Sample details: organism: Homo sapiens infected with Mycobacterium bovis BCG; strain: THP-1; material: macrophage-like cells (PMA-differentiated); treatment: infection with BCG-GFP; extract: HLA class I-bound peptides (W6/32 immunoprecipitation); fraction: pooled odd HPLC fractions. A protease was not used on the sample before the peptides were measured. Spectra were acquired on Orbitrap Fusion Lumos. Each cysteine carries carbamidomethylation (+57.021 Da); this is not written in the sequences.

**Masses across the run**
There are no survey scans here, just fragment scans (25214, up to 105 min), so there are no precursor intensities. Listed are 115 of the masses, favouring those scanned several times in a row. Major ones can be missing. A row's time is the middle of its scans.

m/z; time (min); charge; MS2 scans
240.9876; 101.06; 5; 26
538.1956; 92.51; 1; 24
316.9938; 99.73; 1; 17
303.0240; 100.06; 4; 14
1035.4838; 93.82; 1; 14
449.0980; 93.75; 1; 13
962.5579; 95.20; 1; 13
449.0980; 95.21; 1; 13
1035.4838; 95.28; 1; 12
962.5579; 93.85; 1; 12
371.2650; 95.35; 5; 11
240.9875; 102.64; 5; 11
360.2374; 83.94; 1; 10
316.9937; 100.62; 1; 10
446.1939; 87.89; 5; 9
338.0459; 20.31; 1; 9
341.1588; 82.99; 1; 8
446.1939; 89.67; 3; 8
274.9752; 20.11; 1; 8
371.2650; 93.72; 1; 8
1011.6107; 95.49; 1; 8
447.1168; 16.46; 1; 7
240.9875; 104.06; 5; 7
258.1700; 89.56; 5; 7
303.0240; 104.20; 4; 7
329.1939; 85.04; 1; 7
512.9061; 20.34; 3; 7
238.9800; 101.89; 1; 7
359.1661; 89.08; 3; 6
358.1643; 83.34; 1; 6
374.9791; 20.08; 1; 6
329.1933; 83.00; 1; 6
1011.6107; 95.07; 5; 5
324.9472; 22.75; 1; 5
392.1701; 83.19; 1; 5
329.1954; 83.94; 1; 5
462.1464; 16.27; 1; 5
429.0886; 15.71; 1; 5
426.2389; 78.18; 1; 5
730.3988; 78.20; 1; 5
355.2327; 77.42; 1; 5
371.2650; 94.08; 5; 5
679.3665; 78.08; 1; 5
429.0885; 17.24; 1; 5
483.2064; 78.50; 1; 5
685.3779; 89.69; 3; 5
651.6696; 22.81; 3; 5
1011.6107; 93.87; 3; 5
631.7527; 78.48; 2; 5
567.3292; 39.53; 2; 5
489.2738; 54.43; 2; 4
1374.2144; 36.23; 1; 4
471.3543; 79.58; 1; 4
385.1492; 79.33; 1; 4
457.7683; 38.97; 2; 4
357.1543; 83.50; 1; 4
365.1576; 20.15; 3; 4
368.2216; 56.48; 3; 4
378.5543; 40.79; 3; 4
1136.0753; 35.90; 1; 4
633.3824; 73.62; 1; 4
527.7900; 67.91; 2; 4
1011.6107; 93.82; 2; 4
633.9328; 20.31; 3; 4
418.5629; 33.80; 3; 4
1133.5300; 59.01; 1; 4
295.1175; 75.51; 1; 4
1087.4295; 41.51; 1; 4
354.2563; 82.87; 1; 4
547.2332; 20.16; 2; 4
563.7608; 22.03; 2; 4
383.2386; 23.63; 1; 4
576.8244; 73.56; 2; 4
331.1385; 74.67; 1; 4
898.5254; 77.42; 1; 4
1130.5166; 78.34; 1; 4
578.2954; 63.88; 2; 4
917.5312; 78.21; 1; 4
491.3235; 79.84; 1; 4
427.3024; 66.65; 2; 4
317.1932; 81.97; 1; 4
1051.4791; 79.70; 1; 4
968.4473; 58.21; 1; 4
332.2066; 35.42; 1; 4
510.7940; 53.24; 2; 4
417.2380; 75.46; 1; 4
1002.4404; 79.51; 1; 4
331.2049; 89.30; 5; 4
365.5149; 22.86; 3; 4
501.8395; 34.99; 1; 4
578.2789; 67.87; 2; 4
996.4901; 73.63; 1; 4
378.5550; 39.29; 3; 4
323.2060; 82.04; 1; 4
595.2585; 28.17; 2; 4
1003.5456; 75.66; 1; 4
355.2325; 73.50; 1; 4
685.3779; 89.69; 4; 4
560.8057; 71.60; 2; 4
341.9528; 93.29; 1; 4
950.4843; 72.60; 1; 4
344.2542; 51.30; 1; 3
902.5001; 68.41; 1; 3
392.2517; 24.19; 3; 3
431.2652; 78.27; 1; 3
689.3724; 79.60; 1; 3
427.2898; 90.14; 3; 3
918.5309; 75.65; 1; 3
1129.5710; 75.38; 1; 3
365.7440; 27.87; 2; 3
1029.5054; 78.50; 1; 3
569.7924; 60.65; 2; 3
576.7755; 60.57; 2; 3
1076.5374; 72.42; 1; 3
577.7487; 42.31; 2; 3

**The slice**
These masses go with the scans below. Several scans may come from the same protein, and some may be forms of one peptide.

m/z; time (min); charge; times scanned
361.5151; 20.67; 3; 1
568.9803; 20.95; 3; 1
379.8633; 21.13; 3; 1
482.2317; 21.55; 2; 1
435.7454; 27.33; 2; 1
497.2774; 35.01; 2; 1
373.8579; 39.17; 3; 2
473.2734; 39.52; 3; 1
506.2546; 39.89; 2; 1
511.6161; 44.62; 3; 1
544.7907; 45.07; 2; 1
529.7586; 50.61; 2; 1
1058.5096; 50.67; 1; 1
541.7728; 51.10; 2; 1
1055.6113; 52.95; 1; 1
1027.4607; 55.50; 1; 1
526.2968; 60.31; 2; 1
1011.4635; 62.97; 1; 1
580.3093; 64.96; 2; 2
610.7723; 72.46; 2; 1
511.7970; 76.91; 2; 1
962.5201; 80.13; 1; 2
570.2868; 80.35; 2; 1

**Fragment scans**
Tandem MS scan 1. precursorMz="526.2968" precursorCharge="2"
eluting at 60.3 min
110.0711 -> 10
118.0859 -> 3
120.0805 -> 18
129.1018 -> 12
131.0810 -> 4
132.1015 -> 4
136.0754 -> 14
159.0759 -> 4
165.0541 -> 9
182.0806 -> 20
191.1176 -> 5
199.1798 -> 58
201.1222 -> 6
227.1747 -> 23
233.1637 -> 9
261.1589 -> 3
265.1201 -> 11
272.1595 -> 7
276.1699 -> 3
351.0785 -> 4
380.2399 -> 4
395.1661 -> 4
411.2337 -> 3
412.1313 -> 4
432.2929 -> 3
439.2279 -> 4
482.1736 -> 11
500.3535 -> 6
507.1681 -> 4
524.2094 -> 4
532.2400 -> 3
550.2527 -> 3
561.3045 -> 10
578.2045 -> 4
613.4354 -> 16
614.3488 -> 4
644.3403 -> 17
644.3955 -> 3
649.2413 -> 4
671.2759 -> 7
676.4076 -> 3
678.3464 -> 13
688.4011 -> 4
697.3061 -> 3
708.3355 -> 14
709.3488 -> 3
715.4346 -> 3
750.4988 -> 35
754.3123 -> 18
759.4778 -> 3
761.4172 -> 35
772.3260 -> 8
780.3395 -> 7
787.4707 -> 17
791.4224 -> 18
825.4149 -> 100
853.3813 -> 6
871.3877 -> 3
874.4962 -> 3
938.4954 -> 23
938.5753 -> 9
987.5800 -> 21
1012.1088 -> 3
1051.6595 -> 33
Ion assignments: 118.0859 (y1 +V); 265.1201 (y2 +M[Oxidation]); 550.2527 (y5 +EGV); 678.3464 (y6 +K); 825.4149 (y7 +F); 938.4954 (y8 +L); 227.1747 (b2 +LL); 688.4011 (b6); 787.4707 (b7 +V); 201.1222 (y2-CH4SO); 532.2400 (y5-H2O); 761.4172 (y7-CH4SO); 874.4962 (y8-CH4SO); 614.3488 (b5-NH3); 199.1798 (a2); 759.4778 (a7); 120.0805 (Imm-F)
Interpretation: LLFKEGVM[Oxidation]V
Estimated confidence: 99%
Lower-ranked matches: n/a
Likely co-fragmented peptide: STLHLVLRL (2+, m/z 526.33): 132.1015 (y1); 439.2279 (b4); 500.3535 (y4); 613.4354 (y5); 750.4988 (y6)

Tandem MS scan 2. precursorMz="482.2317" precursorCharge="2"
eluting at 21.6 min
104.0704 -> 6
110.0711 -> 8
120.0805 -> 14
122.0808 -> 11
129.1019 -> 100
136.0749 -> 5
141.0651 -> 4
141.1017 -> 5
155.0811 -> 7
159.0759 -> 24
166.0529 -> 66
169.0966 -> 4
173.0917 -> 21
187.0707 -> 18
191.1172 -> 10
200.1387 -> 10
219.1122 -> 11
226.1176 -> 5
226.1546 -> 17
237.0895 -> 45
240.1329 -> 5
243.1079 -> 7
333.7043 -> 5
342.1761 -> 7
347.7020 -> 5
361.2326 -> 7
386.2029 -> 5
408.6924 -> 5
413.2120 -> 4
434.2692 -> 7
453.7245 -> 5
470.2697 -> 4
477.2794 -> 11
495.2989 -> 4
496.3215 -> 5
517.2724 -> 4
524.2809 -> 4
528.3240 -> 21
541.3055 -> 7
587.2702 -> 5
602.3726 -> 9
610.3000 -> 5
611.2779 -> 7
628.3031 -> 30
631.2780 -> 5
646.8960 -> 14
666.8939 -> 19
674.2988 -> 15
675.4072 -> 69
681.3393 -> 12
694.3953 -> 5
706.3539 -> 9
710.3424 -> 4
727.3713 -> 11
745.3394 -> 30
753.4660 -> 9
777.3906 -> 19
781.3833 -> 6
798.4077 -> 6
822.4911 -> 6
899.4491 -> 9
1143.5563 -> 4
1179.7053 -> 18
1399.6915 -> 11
Ion assignments: 166.0529 (y1 +M[Oxidation]); 237.0895 (y2 +A); 706.3539 (y6); 777.3906 (y7 +A); 187.0707 (b2 +DA); 386.2029 (b4 +AK); 628.3031 (b6 +NQ); 727.3713 (b7 +V); 798.4077 (b8 +A); 173.0917 (y2-CH4SO); 611.2779 (b6-NH3); 710.3424 (b7-NH3); 781.3833 (b8-NH3); 159.0759 (a2); 342.1761 (NQV internal); 413.2120 (NQVA internal); 470.2697 (KNQV internal)
Interpretation: DAAKNQVAM[Oxidation]
Estimated confidence: 99%
Lower-ranked matches: n/a

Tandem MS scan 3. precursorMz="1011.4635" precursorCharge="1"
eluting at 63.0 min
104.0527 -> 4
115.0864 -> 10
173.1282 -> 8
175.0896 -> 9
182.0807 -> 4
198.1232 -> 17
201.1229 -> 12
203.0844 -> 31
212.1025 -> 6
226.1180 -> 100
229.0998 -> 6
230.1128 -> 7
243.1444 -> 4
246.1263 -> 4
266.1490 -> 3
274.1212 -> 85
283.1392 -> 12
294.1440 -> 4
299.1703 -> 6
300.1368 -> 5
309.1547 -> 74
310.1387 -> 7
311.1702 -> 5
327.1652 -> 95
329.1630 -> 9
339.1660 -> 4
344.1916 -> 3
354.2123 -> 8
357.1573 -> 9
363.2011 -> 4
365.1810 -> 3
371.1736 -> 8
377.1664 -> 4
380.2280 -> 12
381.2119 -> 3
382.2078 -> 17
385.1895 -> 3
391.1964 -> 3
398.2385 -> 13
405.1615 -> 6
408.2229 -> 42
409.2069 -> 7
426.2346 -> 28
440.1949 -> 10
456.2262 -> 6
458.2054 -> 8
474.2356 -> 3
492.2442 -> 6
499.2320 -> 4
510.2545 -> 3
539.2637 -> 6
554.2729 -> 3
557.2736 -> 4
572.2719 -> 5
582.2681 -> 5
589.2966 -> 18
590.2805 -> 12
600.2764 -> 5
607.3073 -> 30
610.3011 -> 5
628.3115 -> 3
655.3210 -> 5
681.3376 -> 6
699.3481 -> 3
Ion assignments: 182.0807 (y1 +Y); 510.2545 (y4 +QTV); 607.3073 (y5 +P); 203.0844 (b2 +MA); 274.1212 (b3 +A); 405.1615 (b4 +M); 492.2442 (y4-H2O); 589.2966 (y5-H2O); 590.2805 (y5-NH3); 175.0896 (a2); 246.1263 (a3); 377.1664 (a4); 300.1368 (AMP internal); 309.1547 (PQT-H2O internal); 327.1652 (PQT internal); 357.1573 (MPQ internal); 371.1736 (AAMP internal); 426.2346 (PQTV internal); 458.2054 (MPQT internal); 104.0527 (Imm-M)
Interpretation: MAAMPQTVY
Estimated confidence: 98%
Lower-ranked matches: n/a

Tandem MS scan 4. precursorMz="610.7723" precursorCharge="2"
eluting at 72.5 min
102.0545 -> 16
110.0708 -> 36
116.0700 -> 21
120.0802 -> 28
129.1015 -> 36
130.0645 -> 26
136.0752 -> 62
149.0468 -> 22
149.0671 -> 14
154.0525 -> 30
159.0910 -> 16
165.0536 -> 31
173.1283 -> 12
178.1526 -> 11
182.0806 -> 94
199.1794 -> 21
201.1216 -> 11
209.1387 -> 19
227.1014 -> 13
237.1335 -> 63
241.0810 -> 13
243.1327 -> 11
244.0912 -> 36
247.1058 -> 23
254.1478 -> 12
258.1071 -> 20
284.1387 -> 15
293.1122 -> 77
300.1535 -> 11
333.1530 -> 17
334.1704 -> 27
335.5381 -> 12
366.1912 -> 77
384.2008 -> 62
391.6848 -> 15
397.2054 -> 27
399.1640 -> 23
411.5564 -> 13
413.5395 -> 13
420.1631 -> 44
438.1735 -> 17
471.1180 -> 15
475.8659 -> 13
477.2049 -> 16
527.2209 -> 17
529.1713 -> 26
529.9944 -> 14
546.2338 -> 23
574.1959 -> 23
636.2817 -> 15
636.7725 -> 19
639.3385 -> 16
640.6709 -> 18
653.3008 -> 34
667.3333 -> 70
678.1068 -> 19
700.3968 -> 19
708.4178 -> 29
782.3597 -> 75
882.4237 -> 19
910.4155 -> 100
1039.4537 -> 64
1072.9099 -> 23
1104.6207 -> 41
Ion assignments: 182.0806 (y1 +Y); 237.1335 (b2 +HV); 384.2008 (b3 +F); 667.3333 (b5 +PW); 334.1704 (b5++); 782.3597 (b6 +D); 391.6848 (b6++); 910.4155 (b7 +Q); 1039.4537 (b8 +E); 293.1122 (y2-H2O); 366.1912 (b3-H2O); 209.1387 (a2); 639.3385 (a5); 882.4237 (a7); 244.0912 (DQ internal); 258.1071 (QE internal); 284.1387 (PW internal); 399.1640 (PWD internal); 527.2209 (PWDQ internal); 546.2338 (FPWD internal); 102.0545 (Imm-E); 110.0708 (Imm-H); 120.0802 (Imm-F); 136.0752 (Imm-Y); 159.0910 (Imm-W)
Interpretation: HVFPWDQEY
Estimated confidence: 99%
Lower-ranked matches: n/a

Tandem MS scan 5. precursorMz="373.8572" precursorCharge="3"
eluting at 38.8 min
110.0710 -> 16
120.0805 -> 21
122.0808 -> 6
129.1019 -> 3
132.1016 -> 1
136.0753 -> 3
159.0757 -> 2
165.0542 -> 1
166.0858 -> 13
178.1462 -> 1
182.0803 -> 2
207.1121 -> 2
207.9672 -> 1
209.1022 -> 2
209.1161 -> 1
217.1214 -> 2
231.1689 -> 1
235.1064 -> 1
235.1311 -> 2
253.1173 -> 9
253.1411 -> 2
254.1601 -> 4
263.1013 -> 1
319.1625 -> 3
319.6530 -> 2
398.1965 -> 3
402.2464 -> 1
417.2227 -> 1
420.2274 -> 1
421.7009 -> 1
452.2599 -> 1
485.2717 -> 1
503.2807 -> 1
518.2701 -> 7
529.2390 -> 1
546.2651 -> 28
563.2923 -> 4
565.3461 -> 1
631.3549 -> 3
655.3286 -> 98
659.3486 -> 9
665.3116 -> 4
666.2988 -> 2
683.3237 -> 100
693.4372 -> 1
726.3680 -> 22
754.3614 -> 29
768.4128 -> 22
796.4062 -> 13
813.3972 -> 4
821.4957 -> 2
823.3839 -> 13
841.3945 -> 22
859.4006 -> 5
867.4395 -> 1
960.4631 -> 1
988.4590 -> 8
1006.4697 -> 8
Ion assignments: 132.1016 (y1 +I); 254.1601 (b2 +PR); 417.2227 (b3 +Y); 209.1161 (b3++); 546.2651 (b4 +E); 683.3237 (b5 +H); 754.3614 (b6 +A); 841.3945 (b7 +S); 988.4590 (b8 +F); 529.2390 (b4-NH3); 665.3116 (b5-H2O); 666.2988 (b5-NH3); 823.3839 (b7-H2O); 518.2701 (a4); 655.3286 (a5); 726.3680 (a6); 813.3972 (a7); 960.4631 (a8); 159.0757 (AS internal); 207.1121 (SF-CO internal); 209.1022 (HA internal); 235.1064 (SF internal); 110.0710 (Imm-H); 120.0805 (Imm-F); 136.0753 (Imm-Y)
Interpretation: PRYEHASFI
Estimated confidence: 99%
Lower-ranked matches: n/a

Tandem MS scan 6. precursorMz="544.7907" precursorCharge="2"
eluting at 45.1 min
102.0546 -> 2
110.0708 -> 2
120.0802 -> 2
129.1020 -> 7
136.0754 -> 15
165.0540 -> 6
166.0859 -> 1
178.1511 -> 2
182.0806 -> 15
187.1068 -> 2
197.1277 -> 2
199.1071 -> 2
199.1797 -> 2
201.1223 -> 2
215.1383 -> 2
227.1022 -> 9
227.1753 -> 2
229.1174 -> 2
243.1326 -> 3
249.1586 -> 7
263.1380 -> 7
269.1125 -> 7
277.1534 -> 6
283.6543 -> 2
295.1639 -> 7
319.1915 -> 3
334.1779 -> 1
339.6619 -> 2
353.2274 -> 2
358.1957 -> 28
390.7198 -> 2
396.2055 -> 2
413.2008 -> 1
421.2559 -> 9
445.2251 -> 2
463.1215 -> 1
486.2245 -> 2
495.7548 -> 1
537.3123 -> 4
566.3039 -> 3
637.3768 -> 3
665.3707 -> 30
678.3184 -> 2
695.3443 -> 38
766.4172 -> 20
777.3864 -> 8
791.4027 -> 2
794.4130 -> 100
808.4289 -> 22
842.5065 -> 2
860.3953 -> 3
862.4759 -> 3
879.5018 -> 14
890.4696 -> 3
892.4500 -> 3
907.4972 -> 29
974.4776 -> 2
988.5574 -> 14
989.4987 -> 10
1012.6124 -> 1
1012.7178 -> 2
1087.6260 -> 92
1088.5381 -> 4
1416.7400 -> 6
Ion assignments: 182.0806 (y1 +Y); 295.1639 (y2 +L); 892.4500 (y7); 989.4987 (y8 +P); 197.1277 (b2 +VP); 353.2274 (b3 +R); 537.3123 (b5 +SP); 665.3707 (b6 +Q); 794.4130 (b7 +E); 907.4972 (b8 +L); 277.1534 (y2-H2O); 777.3864 (b7-NH3); 890.4696 (b8-NH3); 637.3768 (a6); 766.4172 (a7); 879.5018 (a8); 566.3039 (PRSPQ internal); 695.3443 (PRSPQE internal); 102.0546 (Imm-E); 136.0754 (Imm-Y)
Interpretation: VPRSPQELY
Estimated confidence: 99%
Lower-ranked matches: n/a

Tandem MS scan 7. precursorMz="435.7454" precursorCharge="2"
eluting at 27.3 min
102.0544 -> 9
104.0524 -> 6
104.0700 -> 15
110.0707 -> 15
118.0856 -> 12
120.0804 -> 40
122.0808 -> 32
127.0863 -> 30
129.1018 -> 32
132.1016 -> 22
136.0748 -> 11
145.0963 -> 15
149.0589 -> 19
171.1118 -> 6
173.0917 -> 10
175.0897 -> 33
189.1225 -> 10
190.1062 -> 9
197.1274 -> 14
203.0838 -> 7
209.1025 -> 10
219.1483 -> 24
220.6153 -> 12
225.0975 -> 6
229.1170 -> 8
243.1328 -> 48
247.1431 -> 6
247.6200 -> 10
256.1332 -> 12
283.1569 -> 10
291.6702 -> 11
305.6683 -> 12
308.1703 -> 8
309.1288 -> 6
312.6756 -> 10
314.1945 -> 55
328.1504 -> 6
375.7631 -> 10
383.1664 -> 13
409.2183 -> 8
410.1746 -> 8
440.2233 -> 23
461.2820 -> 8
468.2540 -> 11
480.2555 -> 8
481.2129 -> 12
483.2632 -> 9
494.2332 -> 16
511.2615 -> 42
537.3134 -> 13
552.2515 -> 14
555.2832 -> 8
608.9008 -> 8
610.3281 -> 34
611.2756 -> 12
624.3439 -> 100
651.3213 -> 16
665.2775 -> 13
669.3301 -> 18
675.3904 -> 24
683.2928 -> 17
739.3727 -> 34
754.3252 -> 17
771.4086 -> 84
Ion assignments: no ion series assigned
Interpretation: no peptide assigned

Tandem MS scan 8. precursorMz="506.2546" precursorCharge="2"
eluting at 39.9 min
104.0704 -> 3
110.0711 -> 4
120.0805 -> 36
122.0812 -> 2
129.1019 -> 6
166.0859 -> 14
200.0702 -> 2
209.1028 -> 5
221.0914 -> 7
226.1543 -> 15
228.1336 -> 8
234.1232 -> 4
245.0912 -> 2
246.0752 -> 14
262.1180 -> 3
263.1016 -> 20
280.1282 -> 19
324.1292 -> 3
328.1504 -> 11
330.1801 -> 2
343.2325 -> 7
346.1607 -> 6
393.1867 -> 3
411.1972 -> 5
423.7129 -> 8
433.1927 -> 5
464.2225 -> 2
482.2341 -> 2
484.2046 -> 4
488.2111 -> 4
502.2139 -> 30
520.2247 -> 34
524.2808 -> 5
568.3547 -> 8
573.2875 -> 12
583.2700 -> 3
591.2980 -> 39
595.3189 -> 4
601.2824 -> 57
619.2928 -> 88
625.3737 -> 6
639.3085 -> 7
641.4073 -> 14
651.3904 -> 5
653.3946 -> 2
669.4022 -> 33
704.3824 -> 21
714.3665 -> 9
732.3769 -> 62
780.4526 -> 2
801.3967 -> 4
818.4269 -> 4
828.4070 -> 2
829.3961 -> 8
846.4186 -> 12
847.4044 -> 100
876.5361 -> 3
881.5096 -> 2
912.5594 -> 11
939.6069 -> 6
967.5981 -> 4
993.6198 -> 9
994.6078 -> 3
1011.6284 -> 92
Ion assignments: 166.0859 (y1 +F); 280.1282 (y2 +N); 209.1028 (b2 +HA); 346.1607 (b3 +H); 433.1927 (b4 +S); 520.2247 (b5 +S); 619.2928 (b6 +V); 732.3769 (b7 +L); 846.4186 (b8 +N); 423.7129 (b8++); 262.1180 (y2-H2O); 263.1016 (y2-NH3); 328.1504 (b3-H2O); 502.2139 (b5-H2O); 601.2824 (b6-H2O); 714.3665 (b7-H2O); 828.4070 (b8-H2O); 829.3961 (b8-NH3); 591.2980 (a6); 704.3824 (a7); 818.4269 (a8); 228.1336 (LN internal); 411.1972 (HSSV internal); 110.0711 (Imm-H); 120.0805 (Imm-F)
Interpretation: HAHSSVLNF
Estimated confidence: 99%
Lower-ranked matches: n/a

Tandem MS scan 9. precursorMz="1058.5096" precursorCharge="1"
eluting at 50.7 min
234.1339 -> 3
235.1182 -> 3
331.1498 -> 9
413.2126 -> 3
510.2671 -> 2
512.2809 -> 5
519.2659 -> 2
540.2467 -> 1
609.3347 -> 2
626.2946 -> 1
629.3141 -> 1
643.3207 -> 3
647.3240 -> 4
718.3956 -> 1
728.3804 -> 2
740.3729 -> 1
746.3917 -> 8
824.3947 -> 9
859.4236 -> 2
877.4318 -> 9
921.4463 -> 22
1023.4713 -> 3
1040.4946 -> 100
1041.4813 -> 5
Ion assignments: 540.2467 (y4); 824.3947 (y7 +NGL); 921.4463 (y8 +P); 235.1182 (b2 +HP); 519.2659 (b5 +NGL); 647.3240 (b6 +Q); 746.3917 (b7 +V); 877.4318 (b8 +M); 629.3141 (b6-H2O); 728.3804 (b7-H2O); 859.4236 (b8-H2O); 718.3956 (a7); 1040.4946 (parent-H2O); 1041.4813 (parent-NH3); 413.2126 (NGLQ internal); 510.2671 (PNGLQ internal); 609.3347 (PNGLQV internal)
Interpretation: HPNGLQVMY
Estimated confidence: 99%
Lower-ranked matches: n/a

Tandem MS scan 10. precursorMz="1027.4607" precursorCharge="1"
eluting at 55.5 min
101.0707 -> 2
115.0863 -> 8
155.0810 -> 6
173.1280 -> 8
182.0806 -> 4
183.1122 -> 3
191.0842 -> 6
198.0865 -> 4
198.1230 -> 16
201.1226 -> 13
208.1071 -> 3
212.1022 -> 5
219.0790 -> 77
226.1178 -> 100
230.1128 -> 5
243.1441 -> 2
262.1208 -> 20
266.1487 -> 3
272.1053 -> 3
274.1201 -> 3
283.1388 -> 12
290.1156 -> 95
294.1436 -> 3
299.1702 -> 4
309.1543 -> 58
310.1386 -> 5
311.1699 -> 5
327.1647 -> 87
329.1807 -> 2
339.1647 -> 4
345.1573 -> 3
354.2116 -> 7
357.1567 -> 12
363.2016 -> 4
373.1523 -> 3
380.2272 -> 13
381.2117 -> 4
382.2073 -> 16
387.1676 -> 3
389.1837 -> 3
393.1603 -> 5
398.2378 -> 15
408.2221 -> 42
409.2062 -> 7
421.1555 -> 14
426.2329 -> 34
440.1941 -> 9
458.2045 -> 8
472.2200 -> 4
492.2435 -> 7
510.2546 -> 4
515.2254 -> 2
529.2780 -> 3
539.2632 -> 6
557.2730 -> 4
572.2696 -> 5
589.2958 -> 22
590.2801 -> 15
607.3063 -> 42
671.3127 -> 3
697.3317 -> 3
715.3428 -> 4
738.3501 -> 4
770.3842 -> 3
Compared with scan 3, the neutral mass is about 16.00 Da heavier. The peaks in common include that scan's y1, y4 and y5. Shifted by that mass: scan 3's b2 to 219.0790, b3 to 290.1156, b4 to 421.1555.
Ion assignments: 182.0806 (y1 +Y); 510.2546 (y4 +QTV); 607.3063 (y5 +P); 738.3501 (y6 +M); 219.0790 (b2 +M[Oxidation]A); 290.1156 (b3 +A); 421.1555 (b4 +M); 492.2435 (y4-H2O); 589.2958 (y5-H2O); 590.2801 (y5-NH3); 155.0810 (b2-CH4SO); 226.1178 (b3-CH4SO); 357.1567 (b4-CH4SO); 191.0842 (a2); 262.1208 (a3); 393.1603 (a4); 274.1201 (AAM internal); 309.1543 (PQT-H2O internal); 311.1699 (QTV-H2O internal); 327.1647 (PQT internal); 329.1807 (QTV internal); 426.2329 (PQTV internal); 458.2045 (MPQT internal); 101.0707 (Imm-Q)
Interpretation: M[Oxidation]AAMPQTVY
Estimated confidence: 99%
Lower-ranked matches: n/a

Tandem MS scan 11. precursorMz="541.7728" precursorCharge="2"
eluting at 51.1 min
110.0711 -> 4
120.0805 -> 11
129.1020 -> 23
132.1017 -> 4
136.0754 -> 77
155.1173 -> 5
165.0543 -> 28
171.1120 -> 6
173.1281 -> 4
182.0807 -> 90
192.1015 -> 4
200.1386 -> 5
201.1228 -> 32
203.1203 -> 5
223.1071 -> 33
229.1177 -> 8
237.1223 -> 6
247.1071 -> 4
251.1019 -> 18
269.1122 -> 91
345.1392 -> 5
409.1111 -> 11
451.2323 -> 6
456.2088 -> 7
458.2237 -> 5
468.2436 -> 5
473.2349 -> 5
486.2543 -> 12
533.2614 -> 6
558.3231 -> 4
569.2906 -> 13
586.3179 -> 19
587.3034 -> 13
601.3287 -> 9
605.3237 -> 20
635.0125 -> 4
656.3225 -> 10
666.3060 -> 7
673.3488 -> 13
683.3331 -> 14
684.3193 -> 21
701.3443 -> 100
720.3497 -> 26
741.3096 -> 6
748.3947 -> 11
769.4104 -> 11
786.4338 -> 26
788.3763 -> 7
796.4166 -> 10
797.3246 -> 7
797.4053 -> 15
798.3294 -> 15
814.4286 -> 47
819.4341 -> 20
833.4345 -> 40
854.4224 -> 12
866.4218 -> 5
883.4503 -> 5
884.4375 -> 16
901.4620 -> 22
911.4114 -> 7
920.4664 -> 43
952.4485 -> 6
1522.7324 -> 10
Ion assignments: 182.0807 (y1 +Y); 269.1122 (y2 +S); 854.4224 (y7); 229.1177 (b2 +DL); 486.2543 (b4 +KE); 587.3034 (b5 +T); 701.3443 (b6 +N); 814.4286 (b7 +I); 901.4620 (b8 +S); 451.2323 (b8++); 251.1019 (y2-H2O); 468.2436 (b4-H2O); 569.2906 (b5-H2O); 683.3331 (b6-H2O); 684.3193 (b6-NH3); 796.4166 (b7-H2O); 797.4053 (b7-NH3); 883.4503 (b8-H2O); 884.4375 (b8-NH3); 201.1228 (a2); 673.3488 (a6); 786.4338 (a7); 533.2614 (parent-NH3++); 345.1392 (ETN internal); 458.2237 (ETNI internal); 473.2349 (KETN internal); 136.0754 (Imm-Y)
Interpretation: DLKETNISY
Estimated confidence: 99%
Lower-ranked matches: n/a

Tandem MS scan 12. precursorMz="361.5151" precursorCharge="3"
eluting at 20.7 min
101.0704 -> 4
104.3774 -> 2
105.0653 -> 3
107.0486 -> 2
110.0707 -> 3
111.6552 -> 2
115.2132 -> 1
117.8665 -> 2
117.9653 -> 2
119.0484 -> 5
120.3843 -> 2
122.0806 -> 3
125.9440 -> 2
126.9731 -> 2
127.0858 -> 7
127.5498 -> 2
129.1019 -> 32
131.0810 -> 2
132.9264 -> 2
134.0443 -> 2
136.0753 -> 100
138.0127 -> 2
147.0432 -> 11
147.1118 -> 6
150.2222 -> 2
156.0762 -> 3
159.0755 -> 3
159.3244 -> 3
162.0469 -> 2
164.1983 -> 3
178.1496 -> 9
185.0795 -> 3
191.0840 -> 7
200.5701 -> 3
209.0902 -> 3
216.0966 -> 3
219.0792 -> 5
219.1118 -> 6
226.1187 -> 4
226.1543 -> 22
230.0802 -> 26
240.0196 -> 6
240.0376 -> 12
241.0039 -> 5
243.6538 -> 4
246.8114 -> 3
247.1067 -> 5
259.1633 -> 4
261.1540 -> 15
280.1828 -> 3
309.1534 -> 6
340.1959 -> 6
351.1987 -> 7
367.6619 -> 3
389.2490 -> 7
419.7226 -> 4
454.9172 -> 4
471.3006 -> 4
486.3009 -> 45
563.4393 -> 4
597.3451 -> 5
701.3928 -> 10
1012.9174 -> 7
Ion assignments: 147.1118 (y1 +K); 261.1540 (y2 +N); 131.0810 (y2++); 389.2490 (y3 +K); 486.3009 (y4 +P); 243.6538 (y4++); 701.3928 (y6 +SQ); 351.1987 (y6++); 129.1019 (y1-H2O); 247.1067 (b2-CH4SO); 159.0755 (AS internal); 191.0840 (M[Oxidation]A-CO internal); 216.0966 (SQ internal); 219.0792 (M[Oxidation]A internal); 226.1187 (QP internal); 226.1543 (PK internal); 340.1959 (PKN internal); 101.0704 (Imm-Q); 136.0753 (Imm-Y)
Interpretation: YM[Oxidation]ASQPKNK
Estimated confidence: 99%
Lower-ranked matches: n/a

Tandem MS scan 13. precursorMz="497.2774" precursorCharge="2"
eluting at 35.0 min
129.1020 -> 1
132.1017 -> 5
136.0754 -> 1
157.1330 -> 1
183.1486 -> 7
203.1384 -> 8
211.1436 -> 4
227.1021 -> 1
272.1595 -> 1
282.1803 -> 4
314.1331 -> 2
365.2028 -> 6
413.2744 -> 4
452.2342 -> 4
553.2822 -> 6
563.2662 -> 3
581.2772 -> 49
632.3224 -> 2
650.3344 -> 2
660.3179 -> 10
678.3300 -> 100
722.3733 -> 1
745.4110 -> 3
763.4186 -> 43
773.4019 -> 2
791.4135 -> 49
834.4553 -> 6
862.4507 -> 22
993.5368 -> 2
Ion assignments: 132.1017 (y1 +L); 203.1384 (y2 +A); 413.2744 (y4 +PL); 365.2028 (b3 +RAH); 452.2342 (b4 +S); 581.2772 (b5 +E); 678.3300 (b6 +P); 791.4135 (b7 +L); 862.4507 (b8 +A); 563.2662 (b5-H2O); 660.3179 (b6-H2O); 773.4019 (b7-H2O); 553.2822 (a5); 650.3344 (a6); 763.4186 (a7); 834.4553 (a8); 183.1486 (PL-CO internal); 211.1436 (PL internal); 227.1021 (EP internal); 282.1803 (PLA internal); 314.1331 (SEP internal)
Interpretation: RAHSEPLAL
Estimated confidence: 99%
Lower-ranked matches: n/a

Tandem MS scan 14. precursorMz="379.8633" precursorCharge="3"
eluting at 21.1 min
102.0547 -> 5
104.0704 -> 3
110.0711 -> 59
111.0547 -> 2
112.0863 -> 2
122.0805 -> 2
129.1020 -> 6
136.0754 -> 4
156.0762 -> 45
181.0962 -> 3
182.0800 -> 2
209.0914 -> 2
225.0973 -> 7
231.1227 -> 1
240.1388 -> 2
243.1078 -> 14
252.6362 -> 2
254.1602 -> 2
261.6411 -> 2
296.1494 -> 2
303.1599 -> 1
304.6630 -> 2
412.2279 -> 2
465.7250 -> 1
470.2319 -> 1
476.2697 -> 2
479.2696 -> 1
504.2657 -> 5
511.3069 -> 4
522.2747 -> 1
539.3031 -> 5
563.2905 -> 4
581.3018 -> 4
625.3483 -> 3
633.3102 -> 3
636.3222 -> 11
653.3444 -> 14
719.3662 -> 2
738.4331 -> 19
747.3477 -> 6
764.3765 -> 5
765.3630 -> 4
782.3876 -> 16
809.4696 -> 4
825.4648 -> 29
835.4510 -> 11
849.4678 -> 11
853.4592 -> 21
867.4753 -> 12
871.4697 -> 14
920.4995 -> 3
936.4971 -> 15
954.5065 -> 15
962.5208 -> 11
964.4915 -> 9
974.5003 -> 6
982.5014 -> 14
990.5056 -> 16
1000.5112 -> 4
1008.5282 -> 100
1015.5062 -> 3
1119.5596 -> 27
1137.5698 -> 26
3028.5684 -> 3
Ion assignments: 156.0762 (y1 +H); 243.1078 (y2 +S); 470.2319 (y4 +NI); 1008.5282 (y8); 539.3031 (b4); 782.3876 (b6 +EN); 982.5014 (b8 +IS); 225.0973 (y2-H2O); 209.0914 (b2-H2O); 522.2747 (b4-NH3); 261.6411 (b4-NH3++); 764.3765 (b6-H2O); 765.3630 (b6-NH3); 964.4915 (b8-H2O); 102.0547 (a1); 511.3069 (a4); 954.5065 (a8); 1137.5698 (parent); 254.1602 (PR internal); 653.3444 (PRREN internal); 110.0711 (Imm-H); 112.0863 (Imm-R-NH3)
Interpretation: EPRRENISH
Estimated confidence: 99%
Lower-ranked matches: n/a

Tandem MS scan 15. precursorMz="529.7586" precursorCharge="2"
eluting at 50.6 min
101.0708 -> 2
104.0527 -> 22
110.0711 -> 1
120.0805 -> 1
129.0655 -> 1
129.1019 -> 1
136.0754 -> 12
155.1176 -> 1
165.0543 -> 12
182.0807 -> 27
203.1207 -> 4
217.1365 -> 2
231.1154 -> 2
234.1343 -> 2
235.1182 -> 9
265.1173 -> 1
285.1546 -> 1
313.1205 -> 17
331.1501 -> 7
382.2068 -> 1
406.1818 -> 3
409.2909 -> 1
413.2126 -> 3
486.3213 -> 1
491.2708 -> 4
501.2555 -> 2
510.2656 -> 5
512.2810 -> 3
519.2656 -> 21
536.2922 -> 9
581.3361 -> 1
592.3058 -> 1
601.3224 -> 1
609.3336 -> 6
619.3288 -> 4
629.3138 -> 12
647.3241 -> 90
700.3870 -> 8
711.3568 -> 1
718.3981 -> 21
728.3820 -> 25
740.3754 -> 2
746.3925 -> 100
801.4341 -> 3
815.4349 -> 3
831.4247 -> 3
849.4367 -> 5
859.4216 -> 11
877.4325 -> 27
Same neutral mass as scan 9, in a different charge state and at about the same time. Recurring here: that scan's b2, b5, b6, b7 and b8.
Ion assignments: 182.0807 (y1 +Y); 313.1205 (y2 +M); 235.1182 (b2 +HP); 406.1818 (b4 +NG); 519.2656 (b5 +L); 647.3241 (b6 +Q); 746.3925 (b7 +V); 877.4325 (b8 +M); 331.1501 (b3-H2O); 501.2555 (b5-H2O); 629.3138 (b6-H2O); 728.3820 (b7-H2O); 859.4216 (b8-H2O); 491.2708 (a5); 619.3288 (a6); 718.3981 (a7); 849.4367 (a8); 203.1207 (VM-CO internal); 231.1154 (VM internal); 285.1546 (NGL internal); 382.2068 (PNGL internal); 413.2126 (NGLQ internal); 510.2656 (PNGLQ internal); 609.3336 (PNGLQV internal); 101.0708 (Imm-Q); 104.0527 (Imm-M); 110.0711 (Imm-H); 136.0754 (Imm-Y)
Interpretation: HPNGLQVMY
Estimated confidence: 99%
Lower-ranked matches: n/a

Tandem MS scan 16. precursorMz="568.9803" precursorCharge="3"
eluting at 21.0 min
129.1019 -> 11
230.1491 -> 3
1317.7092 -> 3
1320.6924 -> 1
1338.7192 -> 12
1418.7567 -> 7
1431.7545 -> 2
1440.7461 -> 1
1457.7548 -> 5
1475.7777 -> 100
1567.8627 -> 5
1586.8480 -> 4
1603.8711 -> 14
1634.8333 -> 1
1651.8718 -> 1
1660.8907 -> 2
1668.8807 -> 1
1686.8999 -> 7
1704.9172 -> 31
Ion assignments: 1317.7092 (y11); 1418.7567 (y12 +T); 1475.7777 (y13 +G); 1603.8711 (y14 +K); 230.1491 (b2 +TK); 1457.7548 (y13-H2O); 1586.8480 (y14-NH3); 1704.9172 (parent)
Interpretation: TKGTSSFGKRRNKTH
Estimated confidence: 90%
Lower-ranked matches: n/a

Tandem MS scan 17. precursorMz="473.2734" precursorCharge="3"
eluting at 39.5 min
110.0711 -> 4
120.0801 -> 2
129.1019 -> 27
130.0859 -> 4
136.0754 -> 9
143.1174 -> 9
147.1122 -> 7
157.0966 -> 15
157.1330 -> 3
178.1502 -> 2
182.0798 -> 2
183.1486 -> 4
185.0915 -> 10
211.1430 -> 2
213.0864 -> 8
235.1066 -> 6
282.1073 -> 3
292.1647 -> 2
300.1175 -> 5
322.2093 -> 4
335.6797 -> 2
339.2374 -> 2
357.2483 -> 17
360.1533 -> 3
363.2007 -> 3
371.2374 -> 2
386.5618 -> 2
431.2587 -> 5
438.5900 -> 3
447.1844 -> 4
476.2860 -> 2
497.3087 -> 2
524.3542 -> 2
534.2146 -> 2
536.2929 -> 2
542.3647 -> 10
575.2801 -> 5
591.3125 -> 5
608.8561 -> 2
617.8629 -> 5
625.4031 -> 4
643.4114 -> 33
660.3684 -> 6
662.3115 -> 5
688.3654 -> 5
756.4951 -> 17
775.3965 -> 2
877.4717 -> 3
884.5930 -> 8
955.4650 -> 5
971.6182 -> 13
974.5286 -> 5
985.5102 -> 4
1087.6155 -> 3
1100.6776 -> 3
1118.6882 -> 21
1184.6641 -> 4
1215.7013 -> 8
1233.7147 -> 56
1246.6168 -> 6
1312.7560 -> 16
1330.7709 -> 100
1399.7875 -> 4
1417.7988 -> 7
Ion assignments: 147.1122 (y1 +K); 357.2483 (y3 +PI); 542.3647 (y5 +GK); 643.4114 (y6 +T); 322.2093 (y6++); 756.4951 (y7 +I); 884.5930 (y8 +K); 971.6182 (y9 +S); 1118.6882 (y10 +F); 1233.7147 (y11 +D); 1330.7709 (y12 +P); 185.0915 (b2 +SP); 300.1175 (b3 +D); 447.1844 (b4 +F); 534.2146 (b5 +S); 662.3115 (b6 +K); 775.3965 (b7 +I); 129.1019 (y1-H2O); 130.0859 (y1-NH3); 339.2374 (y3-H2O); 625.4031 (y6-H2O); 1100.6776 (y10-H2O); 1215.7013 (y11-H2O); 1312.7560 (y12-H2O); 282.1073 (b3-H2O); 157.0966 (a2); 1417.7988 (parent); 183.1486 (PI-CO internal); 211.1430 (PI internal); 213.0864 (PD internal); 235.1066 (FS internal); 360.1533 (PDF internal); 363.2007 (FSK internal); 476.2860 (FSKI internal); 575.2801 (PDFSK internal); 688.3654 (PDFSKI internal); 120.0801 (Imm-F)
Interpretation: SPDFSKITGKPIK
Estimated confidence: 99%
Lower-ranked matches: n/a

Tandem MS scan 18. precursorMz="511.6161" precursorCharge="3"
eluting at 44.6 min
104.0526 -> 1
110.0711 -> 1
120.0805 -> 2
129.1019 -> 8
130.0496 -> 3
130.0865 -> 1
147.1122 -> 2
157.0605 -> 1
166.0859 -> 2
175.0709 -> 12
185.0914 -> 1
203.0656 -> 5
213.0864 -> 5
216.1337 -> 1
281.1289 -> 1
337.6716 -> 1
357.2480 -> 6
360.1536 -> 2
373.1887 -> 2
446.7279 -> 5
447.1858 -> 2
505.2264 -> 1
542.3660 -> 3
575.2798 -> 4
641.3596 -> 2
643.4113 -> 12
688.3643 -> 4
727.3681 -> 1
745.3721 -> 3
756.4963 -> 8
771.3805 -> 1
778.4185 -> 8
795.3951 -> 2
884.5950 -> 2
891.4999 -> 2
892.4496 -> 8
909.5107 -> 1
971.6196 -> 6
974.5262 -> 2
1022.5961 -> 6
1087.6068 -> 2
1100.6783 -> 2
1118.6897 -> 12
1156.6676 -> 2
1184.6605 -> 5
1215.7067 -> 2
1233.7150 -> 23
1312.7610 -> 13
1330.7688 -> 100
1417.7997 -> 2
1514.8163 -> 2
Against scan 17, this peptide measures about 115.03 Da heavier. Recurring here: that scan's y5, y6, y7, y8, y9, y10, y11 and y12.
Ion assignments: 147.1122 (y1 +K); 357.2480 (y3 +PI); 542.3660 (y5 +GK); 643.4113 (y6 +T); 756.4963 (y7 +I); 884.5950 (y8 +K); 971.6196 (y9 +S); 1118.6897 (y10 +F); 1233.7150 (y11 +D); 1330.7688 (y12 +P); 1417.7997 (y13 +S); 203.0656 (b2 +DS); 129.1019 (y1-H2O); 130.0865 (y1-NH3); 1100.6783 (y10-H2O); 1215.7067 (y11-H2O); 1312.7610 (y12-H2O); 175.0709 (a2); 185.0914 (SP internal); 213.0864 (PD internal); 216.1337 (SK internal); 360.1536 (PDF internal); 447.1858 (SPDF internal); 575.2798 (PDFSK internal); 688.3643 (PDFSKI internal); 120.0805 (Imm-F)
Interpretation: DSPDFSKITGKPIK
Estimated confidence: 99%
Lower-ranked matches: n/a

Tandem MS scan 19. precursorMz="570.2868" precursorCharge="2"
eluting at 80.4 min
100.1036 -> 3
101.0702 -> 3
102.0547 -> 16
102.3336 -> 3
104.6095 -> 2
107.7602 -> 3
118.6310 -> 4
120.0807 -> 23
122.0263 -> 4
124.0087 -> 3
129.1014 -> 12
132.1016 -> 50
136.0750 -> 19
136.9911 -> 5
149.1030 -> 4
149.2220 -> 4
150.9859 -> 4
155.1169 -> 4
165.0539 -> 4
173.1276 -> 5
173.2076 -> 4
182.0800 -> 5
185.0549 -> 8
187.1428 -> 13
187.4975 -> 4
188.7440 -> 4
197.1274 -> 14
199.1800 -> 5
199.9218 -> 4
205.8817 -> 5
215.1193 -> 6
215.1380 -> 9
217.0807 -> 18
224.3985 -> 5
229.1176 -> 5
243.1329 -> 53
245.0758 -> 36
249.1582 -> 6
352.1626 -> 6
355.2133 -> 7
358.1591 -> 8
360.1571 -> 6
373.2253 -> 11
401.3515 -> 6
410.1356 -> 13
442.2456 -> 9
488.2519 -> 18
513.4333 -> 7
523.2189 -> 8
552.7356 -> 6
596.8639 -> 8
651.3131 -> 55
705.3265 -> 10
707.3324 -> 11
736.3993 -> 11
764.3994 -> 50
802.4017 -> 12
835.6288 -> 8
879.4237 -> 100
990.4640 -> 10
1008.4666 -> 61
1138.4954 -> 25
Ion assignments: 132.1016 (y1 +L); 373.2253 (b3 +KLM); 488.2519 (b4 +D); 651.3131 (b5 +Y); 764.3994 (b6 +I); 879.4237 (b7 +D); 1008.4666 (b8 +E); 243.1329 (y2-H2O); 358.1591 (y3-H2O); 355.2133 (b3-H2O); 990.4640 (b8-H2O); 736.3993 (a6); 217.0807 (DE-CO internal); 229.1176 (ID internal); 245.0758 (DE internal); 360.1571 (LMD internal); 410.1356 (MDY internal); 523.2189 (LMDY internal); 102.0547 (Imm-E); 136.0750 (Imm-Y)
Interpretation: KLMDYIDEL
Estimated confidence: 99%
Lower-ranked matches: n/a

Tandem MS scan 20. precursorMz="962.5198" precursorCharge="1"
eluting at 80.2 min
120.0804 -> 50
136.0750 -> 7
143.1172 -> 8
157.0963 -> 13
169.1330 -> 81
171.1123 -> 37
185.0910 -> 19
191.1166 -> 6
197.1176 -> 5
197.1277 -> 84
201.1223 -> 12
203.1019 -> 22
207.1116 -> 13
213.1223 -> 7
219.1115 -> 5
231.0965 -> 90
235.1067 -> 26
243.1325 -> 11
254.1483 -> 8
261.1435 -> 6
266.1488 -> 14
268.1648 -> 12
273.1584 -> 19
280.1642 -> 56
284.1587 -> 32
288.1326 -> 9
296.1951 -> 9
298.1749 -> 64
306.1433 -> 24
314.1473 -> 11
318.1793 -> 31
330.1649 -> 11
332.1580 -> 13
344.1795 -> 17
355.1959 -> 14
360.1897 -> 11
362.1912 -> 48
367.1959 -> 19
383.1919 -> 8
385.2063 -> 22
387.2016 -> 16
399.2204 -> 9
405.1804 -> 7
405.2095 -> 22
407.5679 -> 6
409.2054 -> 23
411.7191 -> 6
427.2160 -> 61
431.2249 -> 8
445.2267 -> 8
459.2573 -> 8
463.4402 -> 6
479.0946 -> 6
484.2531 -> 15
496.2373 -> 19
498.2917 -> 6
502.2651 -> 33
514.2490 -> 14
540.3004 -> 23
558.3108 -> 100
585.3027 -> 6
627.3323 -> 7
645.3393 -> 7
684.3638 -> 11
Ion assignments: 261.1435 (y2 +EL); 362.1912 (y3 +T); 558.3108 (y5 +PV); 645.3393 (y6 +S); 171.1123 (b2 +VA); 318.1793 (b3 +F); 405.2095 (b4 +S); 502.2651 (b5 +P); 243.1325 (y2-H2O); 344.1795 (y3-H2O); 540.3004 (y5-H2O); 627.3323 (y6-H2O); 387.2016 (b4-H2O); 484.2531 (b5-H2O); 684.3638 (b7-H2O); 143.1172 (a2); 266.1488 (SPV-H2O internal); 280.1642 (PVT-H2O internal); 284.1587 (SPV internal); 288.1326 (AFS-H2O internal); 298.1749 (PVT internal); 306.1433 (AFS internal); 314.1473 (FSP-H2O internal); 330.1649 (VTE internal); 332.1580 (FSP internal); 385.2063 (SPVT internal); 427.2160 (PVTE internal); 431.2249 (FSPV internal); 120.0804 (Imm-F)
Interpretation: VAFSPVTEL
Estimated confidence: 99%
Lower-ranked matches: n/a

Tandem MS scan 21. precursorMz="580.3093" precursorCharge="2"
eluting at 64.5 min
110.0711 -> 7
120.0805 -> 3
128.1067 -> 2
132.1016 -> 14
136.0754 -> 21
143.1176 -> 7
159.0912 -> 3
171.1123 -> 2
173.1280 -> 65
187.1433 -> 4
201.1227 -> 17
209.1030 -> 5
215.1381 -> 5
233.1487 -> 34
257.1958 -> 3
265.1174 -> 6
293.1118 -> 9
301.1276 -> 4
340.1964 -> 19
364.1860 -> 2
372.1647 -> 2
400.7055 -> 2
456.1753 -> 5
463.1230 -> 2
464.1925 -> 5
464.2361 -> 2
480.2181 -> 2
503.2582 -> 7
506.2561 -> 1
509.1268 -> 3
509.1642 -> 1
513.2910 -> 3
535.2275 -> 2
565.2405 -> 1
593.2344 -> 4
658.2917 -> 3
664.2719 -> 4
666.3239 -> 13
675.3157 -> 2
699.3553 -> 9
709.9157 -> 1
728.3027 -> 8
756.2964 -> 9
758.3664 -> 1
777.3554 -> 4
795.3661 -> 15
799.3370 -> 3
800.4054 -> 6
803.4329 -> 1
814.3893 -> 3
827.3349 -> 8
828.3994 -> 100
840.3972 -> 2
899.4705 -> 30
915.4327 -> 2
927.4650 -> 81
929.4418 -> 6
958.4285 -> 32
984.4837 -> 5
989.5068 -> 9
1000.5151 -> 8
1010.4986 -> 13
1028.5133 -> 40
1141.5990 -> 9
Ion assignments: 132.1016 (y1 +L); 233.1487 (y2 +T); 989.5068 (y8); 171.1123 (b2 +GL); 513.2910 (b4 +WR); 699.3553 (b6 +GE); 828.3994 (b7 +E); 927.4650 (b8 +V); 464.2361 (b8++); 1028.5133 (b9 +T); 215.1381 (y2-H2O); 1010.4986 (b9-H2O); 143.1176 (a2); 800.4054 (a7); 899.4705 (a8); 1000.5151 (a9); 159.0912 (Imm-W)
Interpretation: GLWRGEEVTL
Estimated confidence: 99%
Lower-ranked matches: n/a
Likely co-fragmented peptide: SIYEYYHAL (2+, m/z 579.78): 201.1227 (b2); 340.1964 (y3); 364.1860 (b3); 503.2582 (y4); 666.3239 (y5); 795.3661 (y6); 958.4285 (y7)

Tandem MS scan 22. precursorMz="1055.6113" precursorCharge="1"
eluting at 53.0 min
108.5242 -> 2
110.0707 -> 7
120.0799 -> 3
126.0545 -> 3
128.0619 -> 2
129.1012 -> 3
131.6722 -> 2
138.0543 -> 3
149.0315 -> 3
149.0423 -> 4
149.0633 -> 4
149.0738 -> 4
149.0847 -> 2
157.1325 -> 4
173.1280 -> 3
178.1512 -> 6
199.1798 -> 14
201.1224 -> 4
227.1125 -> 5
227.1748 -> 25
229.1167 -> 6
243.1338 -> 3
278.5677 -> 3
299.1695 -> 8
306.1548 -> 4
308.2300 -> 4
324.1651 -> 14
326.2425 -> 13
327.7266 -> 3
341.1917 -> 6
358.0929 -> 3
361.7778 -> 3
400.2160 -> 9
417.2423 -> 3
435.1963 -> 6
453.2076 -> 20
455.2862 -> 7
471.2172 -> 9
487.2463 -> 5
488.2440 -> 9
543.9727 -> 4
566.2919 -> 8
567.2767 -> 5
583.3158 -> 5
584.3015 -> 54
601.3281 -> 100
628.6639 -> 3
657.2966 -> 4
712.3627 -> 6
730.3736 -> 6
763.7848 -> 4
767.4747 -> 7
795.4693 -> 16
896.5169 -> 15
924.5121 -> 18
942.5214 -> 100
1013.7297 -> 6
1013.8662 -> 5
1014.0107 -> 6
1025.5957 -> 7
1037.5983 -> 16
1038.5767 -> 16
Ion assignments: 417.2423 (y3 +REL); 601.3281 (y5 +PS); 730.3736 (y6 +E); 942.5214 (y8 +IV); 227.1748 (b2 +LI); 326.2425 (b3 +V); 455.2862 (b4 +E); 795.4693 (b7 +PSR); 924.5121 (b8 +E); 243.1338 (y2-H2O); 487.2463 (y4-NH3); 583.3158 (y5-H2O); 584.3015 (y5-NH3); 712.3627 (y6-H2O); 199.1798 (a2); 767.4747 (a7); 896.5169 (a8); 1037.5983 (parent-H2O); 1038.5767 (parent-NH3); 201.1224 (VE-CO internal); 229.1167 (VE internal); 341.1917 (PSR internal)
Interpretation: LIVEPSREL
Estimated confidence: 99%
Lower-ranked matches: n/a

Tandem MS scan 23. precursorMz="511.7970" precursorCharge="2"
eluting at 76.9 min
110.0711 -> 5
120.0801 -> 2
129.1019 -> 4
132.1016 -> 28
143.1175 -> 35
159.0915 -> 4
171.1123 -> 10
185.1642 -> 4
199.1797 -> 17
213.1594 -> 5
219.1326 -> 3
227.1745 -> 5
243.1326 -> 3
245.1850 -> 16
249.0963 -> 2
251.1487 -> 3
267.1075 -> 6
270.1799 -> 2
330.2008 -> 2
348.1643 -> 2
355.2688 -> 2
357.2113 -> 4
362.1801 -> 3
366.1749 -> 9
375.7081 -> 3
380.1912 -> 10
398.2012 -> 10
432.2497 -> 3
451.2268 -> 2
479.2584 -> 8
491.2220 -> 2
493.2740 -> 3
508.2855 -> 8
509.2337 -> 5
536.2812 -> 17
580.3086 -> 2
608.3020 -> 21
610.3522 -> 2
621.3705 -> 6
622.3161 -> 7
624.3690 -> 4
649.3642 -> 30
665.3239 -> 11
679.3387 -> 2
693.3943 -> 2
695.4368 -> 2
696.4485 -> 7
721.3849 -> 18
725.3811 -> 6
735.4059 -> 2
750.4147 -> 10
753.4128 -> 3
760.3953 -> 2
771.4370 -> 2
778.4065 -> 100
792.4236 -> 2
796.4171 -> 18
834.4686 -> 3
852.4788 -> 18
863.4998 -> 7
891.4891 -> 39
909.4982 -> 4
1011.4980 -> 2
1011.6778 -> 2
Ion assignments: 132.1016 (y1 +L); 245.1850 (y2 +L); 624.3690 (y5 +HLE); 753.4128 (y6 +E); 852.4788 (y7 +V); 171.1123 (b2 +GL); 270.1799 (b3 +V); 536.2812 (b5 +EH); 649.3642 (b6 +L); 778.4065 (b7 +E); 891.4891 (b8 +L); 227.1745 (y2-H2O); 735.4059 (y6-H2O); 834.4686 (y7-H2O); 760.3953 (b7-H2O); 143.1175 (a2); 508.2855 (a5); 621.3705 (a6); 750.4147 (a7); 863.4998 (a8); 185.1642 (LV-CO internal); 213.1594 (LV internal); 243.1326 (LE internal); 249.0963 (EH-H2O internal); 251.1487 (HL internal); 267.1075 (EH internal); 348.1643 (VEH-H2O internal); 362.1801 (EHL-H2O internal); 366.1749 (VEH internal); 380.1912 (EHL internal); 479.2584 (LVEH internal); 493.2740 (HLEL internal); 509.2337 (EHLE internal); 110.0711 (Imm-H)
Interpretation: GLVEHLELL
Estimated confidence: 99%
Lower-ranked matches: n/a

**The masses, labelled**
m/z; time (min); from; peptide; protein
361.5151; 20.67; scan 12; YM[Oxidation]ASQPKNK; COX7A2L
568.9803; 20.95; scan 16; TKGTSSFGKRRNKTH; RPL37
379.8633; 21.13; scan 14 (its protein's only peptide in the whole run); EPRRENISH; AKAP13 (rests on one peptide)
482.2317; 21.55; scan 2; DAAKNQVAM[Oxidation]; HSPA8 (or a close relative)
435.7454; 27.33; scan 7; no label; -
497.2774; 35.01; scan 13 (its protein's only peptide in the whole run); RAHSEPLAL; DCAF15 (rests on one peptide)
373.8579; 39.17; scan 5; PRYEHASFI; RABEPK
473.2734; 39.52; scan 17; SPDFSKITGKPIK; SERPINF1
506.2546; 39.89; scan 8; HAHSSVLNF; NUP210
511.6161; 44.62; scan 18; DSPDFSKITGKPIK; SERPINF1
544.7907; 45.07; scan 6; VPRSPQELY; TRIP12
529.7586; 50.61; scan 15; HPNGLQVMY; COG2
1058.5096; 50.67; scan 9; HPNGLQVMY; COG2
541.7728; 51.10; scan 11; DLKETNISY; AGPS
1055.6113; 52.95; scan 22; LIVEPSREL; DDX1
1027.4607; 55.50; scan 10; M[Oxidation]AAMPQTVY; SMAP2
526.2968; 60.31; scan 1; LLFKEGVM[Oxidation]V; RPS10 (or a close relative)
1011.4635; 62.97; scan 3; MAAMPQTVY; SMAP2
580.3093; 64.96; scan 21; GLWRGEEVTL; TRIP12
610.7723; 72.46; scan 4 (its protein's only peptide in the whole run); HVFPWDQEY; PEX1 (rests on one peptide)
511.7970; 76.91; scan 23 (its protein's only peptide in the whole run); GLVEHLELL; PPP1R12B (rests on one peptide)
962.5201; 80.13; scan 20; VAFSPVTEL; PFKL
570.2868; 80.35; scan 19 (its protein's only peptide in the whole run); KLMDYIDEL; LRRCC1 (rests on one peptide)

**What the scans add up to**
- Scans 6 and 21: 2 peptides of E3 ubiquitin-protein ligase TRIP12 (TRIP12, Q14669, Homo sapiens). These scans cover residues 717-725 and 1648-1657 of its 1992 residues.
- Scans 17 and 18: 2 peptides of Pigment epithelium-derived factor (SERPINF1, P36955, Homo sapiens). These scans cover residues 339-352 of its 418 residues.